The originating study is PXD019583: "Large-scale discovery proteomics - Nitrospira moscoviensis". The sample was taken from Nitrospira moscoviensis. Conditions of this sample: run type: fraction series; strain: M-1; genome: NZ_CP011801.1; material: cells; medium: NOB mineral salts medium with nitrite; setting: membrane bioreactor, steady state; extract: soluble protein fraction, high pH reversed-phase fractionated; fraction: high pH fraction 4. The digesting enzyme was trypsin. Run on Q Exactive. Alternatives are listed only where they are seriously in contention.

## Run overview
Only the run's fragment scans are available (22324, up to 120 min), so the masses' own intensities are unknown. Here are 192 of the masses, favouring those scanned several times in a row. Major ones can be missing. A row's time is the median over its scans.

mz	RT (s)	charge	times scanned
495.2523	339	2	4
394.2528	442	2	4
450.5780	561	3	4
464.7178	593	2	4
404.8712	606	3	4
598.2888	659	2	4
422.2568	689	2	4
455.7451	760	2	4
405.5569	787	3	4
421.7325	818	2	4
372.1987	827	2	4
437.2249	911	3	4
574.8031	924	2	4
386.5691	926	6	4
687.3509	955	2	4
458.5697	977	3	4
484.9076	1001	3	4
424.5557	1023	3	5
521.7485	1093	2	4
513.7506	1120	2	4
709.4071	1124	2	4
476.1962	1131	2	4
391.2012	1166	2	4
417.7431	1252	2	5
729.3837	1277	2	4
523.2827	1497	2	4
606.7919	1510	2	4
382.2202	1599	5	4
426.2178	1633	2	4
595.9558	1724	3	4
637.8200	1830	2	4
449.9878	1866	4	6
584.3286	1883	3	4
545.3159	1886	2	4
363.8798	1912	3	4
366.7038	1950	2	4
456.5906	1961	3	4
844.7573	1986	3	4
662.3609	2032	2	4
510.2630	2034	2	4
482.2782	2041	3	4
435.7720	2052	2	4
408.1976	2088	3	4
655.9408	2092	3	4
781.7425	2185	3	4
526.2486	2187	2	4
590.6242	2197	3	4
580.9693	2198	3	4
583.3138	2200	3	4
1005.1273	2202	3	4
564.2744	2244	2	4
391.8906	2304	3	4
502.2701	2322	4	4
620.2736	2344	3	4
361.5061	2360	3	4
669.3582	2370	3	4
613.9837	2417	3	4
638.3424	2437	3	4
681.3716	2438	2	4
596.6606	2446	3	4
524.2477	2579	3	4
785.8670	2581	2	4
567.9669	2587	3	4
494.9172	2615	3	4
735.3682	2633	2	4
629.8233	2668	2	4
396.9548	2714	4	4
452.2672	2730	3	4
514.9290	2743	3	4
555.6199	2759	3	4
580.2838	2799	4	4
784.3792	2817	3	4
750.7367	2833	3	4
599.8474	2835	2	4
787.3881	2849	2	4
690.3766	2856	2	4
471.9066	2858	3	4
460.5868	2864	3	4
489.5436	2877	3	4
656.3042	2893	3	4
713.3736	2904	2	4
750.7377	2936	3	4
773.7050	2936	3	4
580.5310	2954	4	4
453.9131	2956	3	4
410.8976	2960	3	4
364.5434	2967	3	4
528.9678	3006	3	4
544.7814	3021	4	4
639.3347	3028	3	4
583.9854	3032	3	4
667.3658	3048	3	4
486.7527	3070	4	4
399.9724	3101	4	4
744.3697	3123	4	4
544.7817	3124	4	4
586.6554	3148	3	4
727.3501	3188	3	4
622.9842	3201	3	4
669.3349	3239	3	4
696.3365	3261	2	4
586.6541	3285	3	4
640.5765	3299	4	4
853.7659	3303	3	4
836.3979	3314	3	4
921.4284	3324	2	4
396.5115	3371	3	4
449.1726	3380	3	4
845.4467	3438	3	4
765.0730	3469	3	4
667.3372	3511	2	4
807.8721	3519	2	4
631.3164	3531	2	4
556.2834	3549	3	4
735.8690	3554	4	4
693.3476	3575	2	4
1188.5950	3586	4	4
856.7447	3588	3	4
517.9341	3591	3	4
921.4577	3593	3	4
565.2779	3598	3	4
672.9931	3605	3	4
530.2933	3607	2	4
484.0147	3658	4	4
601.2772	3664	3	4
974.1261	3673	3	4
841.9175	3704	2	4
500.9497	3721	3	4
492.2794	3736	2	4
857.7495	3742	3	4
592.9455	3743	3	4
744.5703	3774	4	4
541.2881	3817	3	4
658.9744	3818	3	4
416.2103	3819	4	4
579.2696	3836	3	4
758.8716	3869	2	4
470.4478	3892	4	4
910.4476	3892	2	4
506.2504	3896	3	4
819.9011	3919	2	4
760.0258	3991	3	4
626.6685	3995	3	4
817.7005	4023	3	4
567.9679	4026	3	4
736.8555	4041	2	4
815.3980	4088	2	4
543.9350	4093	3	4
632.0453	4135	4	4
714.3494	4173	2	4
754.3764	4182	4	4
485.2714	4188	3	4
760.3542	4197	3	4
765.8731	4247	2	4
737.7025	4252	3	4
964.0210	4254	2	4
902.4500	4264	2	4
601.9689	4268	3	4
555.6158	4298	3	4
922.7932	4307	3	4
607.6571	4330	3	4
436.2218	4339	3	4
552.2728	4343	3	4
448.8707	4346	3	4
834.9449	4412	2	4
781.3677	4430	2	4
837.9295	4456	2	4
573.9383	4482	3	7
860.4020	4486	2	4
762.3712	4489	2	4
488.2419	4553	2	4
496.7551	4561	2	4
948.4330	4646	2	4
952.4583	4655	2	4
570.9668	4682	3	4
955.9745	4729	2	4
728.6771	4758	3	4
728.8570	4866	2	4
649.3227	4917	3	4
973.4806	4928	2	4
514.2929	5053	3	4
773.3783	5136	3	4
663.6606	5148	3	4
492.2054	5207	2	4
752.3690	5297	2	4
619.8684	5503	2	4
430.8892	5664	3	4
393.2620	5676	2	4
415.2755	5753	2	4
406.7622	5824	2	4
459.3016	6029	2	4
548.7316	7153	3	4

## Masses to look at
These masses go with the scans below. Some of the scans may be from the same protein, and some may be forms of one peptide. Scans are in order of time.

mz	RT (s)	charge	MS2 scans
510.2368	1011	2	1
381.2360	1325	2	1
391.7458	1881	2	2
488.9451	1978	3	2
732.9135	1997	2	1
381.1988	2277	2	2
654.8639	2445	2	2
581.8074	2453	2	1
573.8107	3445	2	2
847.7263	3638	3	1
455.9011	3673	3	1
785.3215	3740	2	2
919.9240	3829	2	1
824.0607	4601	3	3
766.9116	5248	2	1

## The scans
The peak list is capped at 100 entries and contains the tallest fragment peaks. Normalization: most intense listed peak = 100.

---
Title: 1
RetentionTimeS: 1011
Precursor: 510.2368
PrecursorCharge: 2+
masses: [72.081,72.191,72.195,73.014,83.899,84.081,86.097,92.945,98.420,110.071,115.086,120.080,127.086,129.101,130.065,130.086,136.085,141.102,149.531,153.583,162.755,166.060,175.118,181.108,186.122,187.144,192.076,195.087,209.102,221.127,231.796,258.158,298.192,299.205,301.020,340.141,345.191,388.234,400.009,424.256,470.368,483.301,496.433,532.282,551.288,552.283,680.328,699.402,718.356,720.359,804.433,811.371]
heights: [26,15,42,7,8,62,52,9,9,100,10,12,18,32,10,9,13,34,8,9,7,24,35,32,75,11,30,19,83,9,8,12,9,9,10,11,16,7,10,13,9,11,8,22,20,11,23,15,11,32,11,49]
Top candidate: AHMEAFSAR (secure)
Source protein: Putative Cytochrome c-type protein (NITMOv2_3674, A0A0K2GGJ9)
Peak annotations:
ion	m/z
imm. H	110.071
imm. F	120.080
y1	175.118
a2	181.108
b2	209.102
b3	340.141
y5	551.288
y6	680.328
y7	811.371

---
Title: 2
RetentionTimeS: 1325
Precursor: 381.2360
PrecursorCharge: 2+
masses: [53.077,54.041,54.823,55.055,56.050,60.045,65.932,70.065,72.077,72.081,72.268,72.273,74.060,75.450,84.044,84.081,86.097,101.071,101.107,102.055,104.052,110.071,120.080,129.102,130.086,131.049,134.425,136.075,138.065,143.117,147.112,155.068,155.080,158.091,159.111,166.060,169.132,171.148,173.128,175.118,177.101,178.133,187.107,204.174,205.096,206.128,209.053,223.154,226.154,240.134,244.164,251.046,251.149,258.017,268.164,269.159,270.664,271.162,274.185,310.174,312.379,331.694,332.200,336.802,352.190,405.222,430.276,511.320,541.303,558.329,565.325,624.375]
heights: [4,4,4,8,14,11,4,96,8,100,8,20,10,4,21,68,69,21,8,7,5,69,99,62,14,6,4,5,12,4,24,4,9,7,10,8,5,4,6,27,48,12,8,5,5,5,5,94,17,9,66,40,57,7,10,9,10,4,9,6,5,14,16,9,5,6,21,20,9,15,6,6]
Top candidate: HIPGLPK (probable)
Source protein: IrrE N-terminal-like domain-containing protein (NITMOv2_2936, A0A0K2GEG0)
Peak annotations:
ion	m/z
imm. P	70.065
imm. K-NH3	84.081
imm. L/I	86.097
imm. K	101.107
imm. H	110.071
y1-H2O	129.102
y1-NH3	130.086
y1	147.112
a2	223.154
y2-H2O	226.154
y2	244.164
b2	251.149
int(IPG)	268.164
b4	405.222
y5	511.320

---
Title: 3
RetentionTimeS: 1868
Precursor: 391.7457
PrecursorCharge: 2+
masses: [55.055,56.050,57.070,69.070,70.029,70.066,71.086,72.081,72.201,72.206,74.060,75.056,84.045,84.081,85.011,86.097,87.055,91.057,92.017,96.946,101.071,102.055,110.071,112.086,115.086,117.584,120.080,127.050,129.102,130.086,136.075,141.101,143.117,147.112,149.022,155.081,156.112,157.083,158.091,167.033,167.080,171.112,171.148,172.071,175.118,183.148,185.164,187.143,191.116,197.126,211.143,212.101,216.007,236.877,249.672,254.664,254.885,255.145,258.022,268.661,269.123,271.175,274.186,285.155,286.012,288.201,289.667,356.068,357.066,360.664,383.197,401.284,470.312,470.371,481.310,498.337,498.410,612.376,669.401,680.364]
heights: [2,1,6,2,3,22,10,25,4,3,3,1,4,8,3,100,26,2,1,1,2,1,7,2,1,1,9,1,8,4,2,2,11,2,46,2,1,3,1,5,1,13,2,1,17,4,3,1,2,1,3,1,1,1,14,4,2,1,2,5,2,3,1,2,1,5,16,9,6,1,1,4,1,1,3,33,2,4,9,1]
Top candidate: LGNPILR (secure)
Source protein: Peptide deformylase (def, A0A0K2GCZ5)
Peak annotations:
ion	m/z
imm. P	70.066
imm. L/I	86.097
imm. N	87.055
imm. R-NH3	112.086
a2	143.117
y1-NH3	158.091
b2	171.112
int(GN)	172.071
y1	175.118
int(PI-CO)	183.148
int(PI)	211.143
int(NP)	212.101
y4²⁺	249.672
int(GNP)	269.123
y2-NH3	271.175
b3	285.155
y2	288.201
y3	401.284
y4-NH3	481.310
y4	498.337
y5	612.376
y6	669.401

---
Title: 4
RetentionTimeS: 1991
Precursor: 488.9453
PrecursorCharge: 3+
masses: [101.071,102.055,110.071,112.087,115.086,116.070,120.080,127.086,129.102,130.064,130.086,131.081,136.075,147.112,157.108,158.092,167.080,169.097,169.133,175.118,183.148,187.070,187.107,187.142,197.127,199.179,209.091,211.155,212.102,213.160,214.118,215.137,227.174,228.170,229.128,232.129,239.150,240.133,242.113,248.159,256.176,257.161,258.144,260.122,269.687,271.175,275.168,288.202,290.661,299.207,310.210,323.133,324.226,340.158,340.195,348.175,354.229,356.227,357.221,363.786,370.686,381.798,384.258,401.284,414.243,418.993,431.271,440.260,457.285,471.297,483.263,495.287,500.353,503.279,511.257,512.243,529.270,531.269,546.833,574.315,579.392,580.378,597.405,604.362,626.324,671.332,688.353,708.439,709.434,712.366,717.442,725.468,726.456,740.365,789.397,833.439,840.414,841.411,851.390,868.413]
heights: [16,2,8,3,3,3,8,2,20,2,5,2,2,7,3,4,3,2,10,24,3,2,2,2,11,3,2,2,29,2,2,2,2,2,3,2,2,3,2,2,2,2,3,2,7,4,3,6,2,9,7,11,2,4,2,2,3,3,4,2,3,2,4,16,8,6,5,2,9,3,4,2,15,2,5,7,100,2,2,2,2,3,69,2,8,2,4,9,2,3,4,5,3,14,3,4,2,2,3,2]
Top candidate: RVTGDPNQPVLLR (secure)
Source protein: HTH luxR-type domain-containing protein (NITMOv2_3419, A0A0K2GFT1)
Peak annotations:
ion	m/z
imm. Q	101.071
imm. R-NH3	112.087
b2-NH3²⁺	120.080
y1-H2O	157.108
y1-NH3	158.092
int(PV-CO)	169.133
y1	175.118
int(PV)	197.127
int(LL-CO)	199.179
int(PN)	212.102
int(VL)	213.160
int(LL)	227.174
b2-NH3	239.150
int(VTG-H2O)	240.133
b2	256.176
int(VTG)	258.144
y2-NH3	271.175
y2	288.202
y5²⁺	299.207
int(PVL)	310.210
int(PNQ)	340.158
b3-NH3	340.195
b3	357.221
b7²⁺	370.686
y3-NH3	384.258
y3	401.284
b4	414.243
y4	500.353
b5-H2O	511.257
b5-NH3	512.243
b5	529.270
y5-NH3	580.378
y5	597.405
b6	626.324
y6-NH3	708.439
a7	712.366
y6	725.468
b7	740.365
b8-NH3	851.390

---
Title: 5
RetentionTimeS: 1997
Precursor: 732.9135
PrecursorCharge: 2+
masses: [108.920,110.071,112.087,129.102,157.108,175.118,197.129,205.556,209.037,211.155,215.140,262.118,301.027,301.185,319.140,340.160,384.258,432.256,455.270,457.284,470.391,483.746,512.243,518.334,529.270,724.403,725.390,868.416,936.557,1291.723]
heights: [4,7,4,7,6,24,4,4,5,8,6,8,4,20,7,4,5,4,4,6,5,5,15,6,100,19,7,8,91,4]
Top candidate: RVTGDPNQPVLLR (probable)
Source protein: HTH luxR-type domain-containing protein (NITMOv2_3419, A0A0K2GFT1)
Peak annotations:
ion	m/z
imm. R-NH3	112.087
y1-H2O	157.108
y1	175.118
int(PV)	197.129
int(PNQ)	340.160
y3-NH3	384.258
b5-NH3	512.243
b5	529.270
prec-NH3²⁺	724.403
b8	868.416
y8	936.557
y12-NH3	1291.723

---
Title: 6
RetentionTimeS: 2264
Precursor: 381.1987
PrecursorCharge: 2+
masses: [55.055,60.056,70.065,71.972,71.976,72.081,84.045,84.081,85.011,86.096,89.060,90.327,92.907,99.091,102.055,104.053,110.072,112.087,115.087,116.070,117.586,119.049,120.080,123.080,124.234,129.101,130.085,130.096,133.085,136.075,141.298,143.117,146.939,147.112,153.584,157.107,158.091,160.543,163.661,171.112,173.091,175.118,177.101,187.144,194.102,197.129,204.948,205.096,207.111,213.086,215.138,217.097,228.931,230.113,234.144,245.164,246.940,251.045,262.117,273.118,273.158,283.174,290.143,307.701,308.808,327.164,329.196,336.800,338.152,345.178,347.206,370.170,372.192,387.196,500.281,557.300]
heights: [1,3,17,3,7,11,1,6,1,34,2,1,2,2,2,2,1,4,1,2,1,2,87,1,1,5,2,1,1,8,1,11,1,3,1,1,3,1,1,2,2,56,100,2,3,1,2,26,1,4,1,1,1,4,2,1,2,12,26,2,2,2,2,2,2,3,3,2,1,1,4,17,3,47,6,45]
Top candidate: GFGLPDR (secure)
Source protein: HTH luxR-type domain-containing protein (NITMOv2_3419, A0A0K2GFT1)
Peak annotations:
ion	m/z
imm. P	70.065
imm. L/I	86.096
imm. R-NH3	112.087
imm. F	120.080
int(GL-CO)	143.117
y1-H2O	157.107
y1-NH3	158.091
int(GL)	171.112
y1	175.118
a2	177.101
b2	205.096
int(PD)	213.086
b3	262.117
y2-NH3	273.118
y2	290.143
y3-NH3	370.170
prec-H2O²⁺	372.192
y3	387.196
y4	500.281
y5	557.300

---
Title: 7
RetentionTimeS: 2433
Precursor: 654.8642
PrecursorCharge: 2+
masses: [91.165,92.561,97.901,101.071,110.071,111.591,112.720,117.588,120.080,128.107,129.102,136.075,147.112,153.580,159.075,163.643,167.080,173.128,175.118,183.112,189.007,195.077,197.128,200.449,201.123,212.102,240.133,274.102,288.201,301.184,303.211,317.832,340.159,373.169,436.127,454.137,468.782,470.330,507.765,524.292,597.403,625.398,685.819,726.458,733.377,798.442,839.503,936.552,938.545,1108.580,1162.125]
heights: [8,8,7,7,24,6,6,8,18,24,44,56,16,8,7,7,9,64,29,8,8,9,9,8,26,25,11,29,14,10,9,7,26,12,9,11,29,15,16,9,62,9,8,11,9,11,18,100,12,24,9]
Relative to scan 5, the neutral mass is about 156.10 Da lighter. Shared peaks include scan 5's y1 and y8. Moved by the same mass: that scan's b5 to 373.169 (b4 here).
Top candidate: VTGDPNQPVLLR (secure)
Source protein: HTH luxR-type domain-containing protein (NITMOv2_3419, A0A0K2GFT1)
Peak annotations:
ion	m/z
imm. Q	101.071
int(TG)	159.075
a2	173.128
y1	175.118
b2-H2O	183.112
int(PV)	197.128
b2	201.123
int(PN)	212.102
b3-H2O	240.133
int(TGD)	274.102
y2	288.201
int(PNQ)	340.159
b4	373.169
y8²⁺	468.782
y5	597.403
y7	839.503
y8	936.552

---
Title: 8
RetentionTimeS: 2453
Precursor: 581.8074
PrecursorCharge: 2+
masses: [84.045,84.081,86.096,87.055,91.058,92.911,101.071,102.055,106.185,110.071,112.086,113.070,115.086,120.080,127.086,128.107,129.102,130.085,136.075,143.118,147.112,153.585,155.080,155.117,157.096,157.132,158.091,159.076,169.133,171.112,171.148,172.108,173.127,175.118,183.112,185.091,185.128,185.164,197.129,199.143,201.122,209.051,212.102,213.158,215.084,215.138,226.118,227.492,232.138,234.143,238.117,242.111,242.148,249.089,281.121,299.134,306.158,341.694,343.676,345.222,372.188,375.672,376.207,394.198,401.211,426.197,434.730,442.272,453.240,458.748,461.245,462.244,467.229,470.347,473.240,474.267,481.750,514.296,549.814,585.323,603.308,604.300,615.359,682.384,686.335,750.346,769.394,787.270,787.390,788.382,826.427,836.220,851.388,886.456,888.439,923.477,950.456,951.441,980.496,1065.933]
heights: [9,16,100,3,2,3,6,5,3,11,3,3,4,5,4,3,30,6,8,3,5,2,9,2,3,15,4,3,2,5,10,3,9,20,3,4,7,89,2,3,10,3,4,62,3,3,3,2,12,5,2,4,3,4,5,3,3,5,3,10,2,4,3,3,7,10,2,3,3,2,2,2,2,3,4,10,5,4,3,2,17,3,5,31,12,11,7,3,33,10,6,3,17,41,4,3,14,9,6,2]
Top candidate: LVVTM(ox)EELGR (secure)
Source protein: HTH luxR-type domain-containing protein (NITMOv2_3419, A0A0K2GFT1)
Peak annotations:
ion	m/z
imm. E-H2O	84.045
imm. L/I	86.096
imm. E	102.055
imm. R-NH3	112.086
int(LG-CO)	143.118
y1-NH3	158.091
int(LG)	171.112
int(VV-CO)	171.148
int(VT-CO)	173.127
y1	175.118
int(VT-H2O)	183.112
a2	185.164
int(VV)	199.143
int(VT)	201.122
b2	213.158
y2	232.138
int(TM(ox))	249.089
y6-CH4SO²⁺	343.676
y3	345.222
y6²⁺	375.672
y7-CH4SO²⁺	394.198
y7²⁺	426.197
y4	474.267
y5	603.308
y6	750.346
y7-CH4SO	787.390
y7	851.388
y8-CH4SO	886.456
y8	950.456

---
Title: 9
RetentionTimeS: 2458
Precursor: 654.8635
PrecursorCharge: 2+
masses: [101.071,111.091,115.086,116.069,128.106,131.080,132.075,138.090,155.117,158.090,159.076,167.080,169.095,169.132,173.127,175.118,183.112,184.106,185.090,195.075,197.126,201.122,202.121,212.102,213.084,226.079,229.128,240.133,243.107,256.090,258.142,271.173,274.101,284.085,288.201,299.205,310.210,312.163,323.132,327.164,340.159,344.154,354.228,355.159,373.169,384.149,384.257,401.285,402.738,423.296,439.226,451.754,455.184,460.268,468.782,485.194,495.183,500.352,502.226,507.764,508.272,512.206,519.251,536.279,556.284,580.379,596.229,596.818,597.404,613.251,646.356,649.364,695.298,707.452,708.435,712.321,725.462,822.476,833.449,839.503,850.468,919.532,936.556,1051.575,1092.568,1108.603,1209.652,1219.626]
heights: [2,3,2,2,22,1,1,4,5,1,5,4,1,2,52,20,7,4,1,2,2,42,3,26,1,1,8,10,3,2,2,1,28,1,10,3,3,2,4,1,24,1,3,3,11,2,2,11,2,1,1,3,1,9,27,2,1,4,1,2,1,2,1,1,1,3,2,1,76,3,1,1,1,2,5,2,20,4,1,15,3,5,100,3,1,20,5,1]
The same precursor as scan 7 and at about the same time. The peaks in common include that scan's b2, b4, y1, y2, y5, y7, y8 and y8²⁺.
Top candidate: VTGDPNQPVLLR (secure)
Source protein: HTH luxR-type domain-containing protein (NITMOv2_3419, A0A0K2GFT1)
Peak annotations:
ion	m/z
imm. Q	101.071
int(TG-CO)	131.080
y1-NH3	158.090
int(TG)	159.076
int(PV-CO)	169.132
a2	173.127
y1	175.118
b2-H2O	183.112
int(PN-CO)	184.106
int(DP-CO)	185.090
int(PV)	197.126
b2	201.122
int(PN)	212.102
int(DP)	213.084
b3-H2O	240.133
int(NQ)	243.107
int(TGD-H2O)	256.090
b3	258.142
y2-NH3	271.173
int(TGD)	274.101
y2	288.201
int(PVL)	310.210
int(PNQ)	340.159
b4-H2O	355.159
b4	373.169
int(GDPN)	384.149
y3-NH3	384.257
y3	401.285
int(PVLL)	423.296
int(NQPV)	439.226
int(DPNQ)	455.184
y8-NH3²⁺	460.268
y8²⁺	468.782
y4	500.352
int(PNQPV)	536.279
y5-NH3	580.379
y11-NH3²⁺	596.818
y5	597.404
int(PNQPVL)	649.364
b7-NH3	695.298
y6-NH3	708.435
b7	712.321
y6	725.462
y7-NH3	822.476
y7	839.503
y8-NH3	919.532
y8	936.556
y9	1051.575
y10	1108.603
y11	1209.652

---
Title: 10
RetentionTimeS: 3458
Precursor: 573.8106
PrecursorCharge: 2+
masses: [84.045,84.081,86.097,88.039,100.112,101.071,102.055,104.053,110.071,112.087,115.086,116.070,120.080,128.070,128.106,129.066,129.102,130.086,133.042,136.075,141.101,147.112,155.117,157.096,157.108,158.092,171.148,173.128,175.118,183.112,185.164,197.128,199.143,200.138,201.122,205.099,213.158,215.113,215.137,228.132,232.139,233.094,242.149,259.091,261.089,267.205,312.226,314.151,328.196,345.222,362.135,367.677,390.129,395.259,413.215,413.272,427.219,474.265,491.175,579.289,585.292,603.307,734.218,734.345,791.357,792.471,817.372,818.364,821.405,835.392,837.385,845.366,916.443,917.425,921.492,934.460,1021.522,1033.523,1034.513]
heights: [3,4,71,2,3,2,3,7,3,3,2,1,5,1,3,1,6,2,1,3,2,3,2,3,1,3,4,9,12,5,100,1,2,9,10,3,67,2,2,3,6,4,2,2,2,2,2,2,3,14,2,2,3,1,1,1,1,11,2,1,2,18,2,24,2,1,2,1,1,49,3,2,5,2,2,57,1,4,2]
Relative to scan 8, the neutral mass is about 15.99 Da lighter. The peaks in common include that scan's b2, y1, y2, y3, y4 and y5. Shifted by that mass, divided by the ion's charge: scan 8's y6 to 734.345, y6²⁺ to 367.677, y7 to 835.392, y8 to 934.460.
Top candidate: LVVTMEELGR (secure)
Source protein: HTH luxR-type domain-containing protein (NITMOv2_3419, A0A0K2GFT1)
Peak annotations:
ion	m/z
imm. E-H2O	84.045
imm. L/I	86.097
imm. E	102.055
imm. M	104.053
imm. R-NH3	112.087
y1-H2O	157.108
y1-NH3	158.092
int(VV-CO)	171.148
int(VT-CO)	173.128
y1	175.118
int(VT-H2O)	183.112
a2	185.164
int(VV)	199.143
int(VT)	201.122
int(TM-CO)	205.099
b2	213.158
y2-NH3	215.113
y2	232.139
int(TM)	233.094
int(EE)	259.091
int(ME)	261.089
b3	312.226
y3-NH3	328.196
y3	345.222
int(TME)	362.135
y6²⁺	367.677
int(MEE)	390.129
b4-H2O	395.259
b4	413.272
y4	474.265
int(TMEE)	491.175
y5-H2O	585.292
y5	603.307
y6	734.345
y7-NH3	818.364
y7	835.392
y8-H2O	916.443
y8-NH3	917.425
y8	934.460
y9	1033.523

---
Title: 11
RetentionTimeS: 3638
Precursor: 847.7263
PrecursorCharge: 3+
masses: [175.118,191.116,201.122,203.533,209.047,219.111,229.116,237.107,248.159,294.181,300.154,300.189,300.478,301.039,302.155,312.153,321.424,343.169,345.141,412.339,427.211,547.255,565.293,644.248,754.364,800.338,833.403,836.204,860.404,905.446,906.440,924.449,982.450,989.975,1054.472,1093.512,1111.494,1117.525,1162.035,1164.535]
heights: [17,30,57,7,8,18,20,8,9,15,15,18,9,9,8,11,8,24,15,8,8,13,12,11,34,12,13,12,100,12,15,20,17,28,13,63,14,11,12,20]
Top candidate: AFTNEMKPDAYRPDTTAAAWER (probable)
Source protein: Putative Carboxymethylenebutenolidase (NITMOv2_2241, A0A0K2GDG4)
Peak annotations:
ion	m/z
y1	175.118
a2	191.116
b2	219.111
y3-NH3²⁺	237.107
y6-H2O²⁺	343.169
int(TNE)	345.141
y13²⁺	754.364
y15²⁺	860.404
y8	905.446
y16²⁺	924.449
b18-NH3²⁺	982.450
y17²⁺	989.975
y10	1117.525
y20²⁺	1162.035

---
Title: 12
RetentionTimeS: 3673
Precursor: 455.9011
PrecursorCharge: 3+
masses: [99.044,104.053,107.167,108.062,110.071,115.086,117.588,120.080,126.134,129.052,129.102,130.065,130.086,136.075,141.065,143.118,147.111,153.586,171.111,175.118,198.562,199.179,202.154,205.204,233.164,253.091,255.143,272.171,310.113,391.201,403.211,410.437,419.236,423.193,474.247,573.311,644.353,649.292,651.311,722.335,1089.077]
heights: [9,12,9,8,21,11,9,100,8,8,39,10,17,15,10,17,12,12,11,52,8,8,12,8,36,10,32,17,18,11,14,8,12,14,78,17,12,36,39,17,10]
Top candidate: DHGLLDAAVAMPR (secure)
Source protein: Putative death-on-curing family protein (NITMOv2_0898, A0A0K2G8P7)
Peak annotations:
ion	m/z
imm. M	104.053
imm. H	110.071
int(GL-CO)	143.118
int(GL)	171.111
y1	175.118
b2	253.091
y2-NH3	255.143
y2	272.171
b3	310.113
y3	403.211
b4	423.193
y4	474.247
y5	573.311
y6	644.353
b6	651.311
b7	722.335

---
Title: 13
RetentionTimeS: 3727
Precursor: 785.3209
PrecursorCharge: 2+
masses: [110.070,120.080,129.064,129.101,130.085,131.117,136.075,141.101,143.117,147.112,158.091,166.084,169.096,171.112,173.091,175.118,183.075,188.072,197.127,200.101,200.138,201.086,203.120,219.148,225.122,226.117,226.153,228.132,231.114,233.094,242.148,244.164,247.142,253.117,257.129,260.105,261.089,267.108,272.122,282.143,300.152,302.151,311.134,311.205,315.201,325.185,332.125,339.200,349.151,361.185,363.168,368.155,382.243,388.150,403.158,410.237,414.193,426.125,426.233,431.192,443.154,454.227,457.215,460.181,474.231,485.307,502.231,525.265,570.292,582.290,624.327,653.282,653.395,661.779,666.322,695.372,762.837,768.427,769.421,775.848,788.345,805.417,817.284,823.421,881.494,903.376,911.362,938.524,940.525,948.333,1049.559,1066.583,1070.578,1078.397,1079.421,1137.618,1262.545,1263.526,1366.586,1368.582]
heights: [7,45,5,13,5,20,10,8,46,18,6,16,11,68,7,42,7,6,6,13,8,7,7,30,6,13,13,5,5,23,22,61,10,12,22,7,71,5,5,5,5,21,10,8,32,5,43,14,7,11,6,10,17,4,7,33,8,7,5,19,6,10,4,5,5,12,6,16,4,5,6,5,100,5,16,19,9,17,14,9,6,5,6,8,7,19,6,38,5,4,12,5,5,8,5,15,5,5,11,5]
Top candidate: none found
Several fragments fit a peptide of similar m/z: AVMEAQGLDPAGLAPK, charge 2, m/z 784.41; its peaks: y1 147.112, b2 171.112, y2 244.164, b3 302.151, y3 315.201, y5 485.307, b5 502.231, y7 653.395, y8 768.427, y11 1066.583

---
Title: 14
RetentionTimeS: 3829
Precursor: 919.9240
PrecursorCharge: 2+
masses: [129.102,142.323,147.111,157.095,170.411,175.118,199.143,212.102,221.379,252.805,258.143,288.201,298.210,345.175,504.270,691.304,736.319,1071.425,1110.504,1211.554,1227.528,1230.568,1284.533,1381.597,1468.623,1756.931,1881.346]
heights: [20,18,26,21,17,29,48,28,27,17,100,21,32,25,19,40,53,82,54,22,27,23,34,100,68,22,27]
Top candidate: SGIISPGGVGYDVNC(cam)GMR (probable)
Source protein: tRNA-splicing ligase RtcB (rtcB, A0A0K2GFB1)
Peak annotations:
ion	m/z
int(GV-CO)	129.102
int(GV)	157.095
y1	175.118
int(PGG)	212.102
b3	258.143
y13²⁺	691.304
y6	736.319
y9	1071.425
y11	1227.528
y12	1284.533
y13	1381.597
y14	1468.623

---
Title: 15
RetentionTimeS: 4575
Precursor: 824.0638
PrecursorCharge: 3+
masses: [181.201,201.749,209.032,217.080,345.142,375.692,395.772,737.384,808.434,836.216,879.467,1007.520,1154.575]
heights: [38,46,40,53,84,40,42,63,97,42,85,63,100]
Top candidate: AGADTSVTAGDIEQFQAAAAEYRK (uncertain)
Source protein: Putative Carboxymethylenebutenolidase (NITMOv2_2241, A0A0K2GDG4), if the peptide is right
Peak annotations:
ion	m/z
int(DT)	217.080
y6	737.384
y7	808.434
y8	879.467
y9	1007.520
y10	1154.575

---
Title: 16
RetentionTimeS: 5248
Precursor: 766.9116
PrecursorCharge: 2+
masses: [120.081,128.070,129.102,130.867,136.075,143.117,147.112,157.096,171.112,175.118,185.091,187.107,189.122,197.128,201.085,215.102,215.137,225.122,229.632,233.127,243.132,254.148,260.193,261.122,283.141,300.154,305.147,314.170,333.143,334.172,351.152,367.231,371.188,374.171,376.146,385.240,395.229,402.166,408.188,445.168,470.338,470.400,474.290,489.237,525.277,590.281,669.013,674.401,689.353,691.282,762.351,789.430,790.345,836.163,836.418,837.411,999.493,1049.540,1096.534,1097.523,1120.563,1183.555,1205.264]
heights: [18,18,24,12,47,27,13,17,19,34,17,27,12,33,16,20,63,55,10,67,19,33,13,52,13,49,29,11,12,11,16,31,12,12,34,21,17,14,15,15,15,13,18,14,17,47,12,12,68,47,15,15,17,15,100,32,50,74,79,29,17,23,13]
Top candidate: ELGLAPYDSLDVLK (secure)
Source protein: IrrE N-terminal-like domain-containing protein (NITMOv2_2936, A0A0K2GEG0)
Peak annotations:
ion	m/z
y1-H2O	129.102
imm. Y	136.075
y1	147.112
a2	215.137
b2-H2O	225.122
b2	243.132
y2	260.193
b3	300.154
int(PYD)	376.146
b4-H2O	395.229
y4	474.290
y9²⁺	525.277
y6	674.401
y7	789.430
y9	1049.540

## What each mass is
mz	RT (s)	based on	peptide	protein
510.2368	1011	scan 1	AHMEAFSAR	Putative Cytochrome c-type protein (A0A0K2GGJ9)
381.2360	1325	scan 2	HIPGLPK	IrrE N-terminal-like domain-containing protein (A0A0K2GEG0)
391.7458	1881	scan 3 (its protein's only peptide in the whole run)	LGNPILR	def (rests on one peptide)
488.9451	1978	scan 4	RVTGDPNQPVLLR	HTH luxR-type domain-containing protein (A0A0K2GFT1)
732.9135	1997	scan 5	RVTGDPNQPVLLR	HTH luxR-type domain-containing protein (A0A0K2GFT1)
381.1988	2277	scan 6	GFGLPDR	HTH luxR-type domain-containing protein (A0A0K2GFT1)
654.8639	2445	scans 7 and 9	VTGDPNQPVLLR	HTH luxR-type domain-containing protein (A0A0K2GFT1)
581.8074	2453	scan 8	LVVTM(ox)EELGR	HTH luxR-type domain-containing protein (A0A0K2GFT1)
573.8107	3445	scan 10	LVVTMEELGR	HTH luxR-type domain-containing protein (A0A0K2GFT1)
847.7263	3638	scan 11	AFTNEMKPDAYRPDTTAAAWER	Putative Carboxymethylenebutenolidase (A0A0K2GDG4)
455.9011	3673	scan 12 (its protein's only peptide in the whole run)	DHGLLDAAVAMPR	Putative death-on-curing family protein (A0A0K2G8P7) (rests on one peptide)
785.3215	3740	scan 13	unassigned	-
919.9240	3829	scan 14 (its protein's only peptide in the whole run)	SGIISPGGVGYDVNC(cam)GMR	rtcB (rests on one peptide)
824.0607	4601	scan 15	AGADTSVTAGDIEQFQAAAAEYRK (uncertain)	Putative Carboxymethylenebutenolidase (A0A0K2GDG4), if the peptide is right
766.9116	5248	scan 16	ELGLAPYDSLDVLK	IrrE N-terminal-like domain-containing protein (A0A0K2GEG0)

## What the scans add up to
- Scans 2 and 16: 2 peptides of IrrE N-terminal-like domain-containing protein (NITMOv2_2936, A0A0K2GEG0). These scans cover residues 22-35 and 49-55 of its 193 residues.
- Scans 4, 5, 6, 7, 8, 9 and 10: 4 peptides of HTH luxR-type domain-containing protein (NITMOv2_3419, A0A0K2GFT1). These scans cover residues 94-113 and 121-130 of its 202 residues.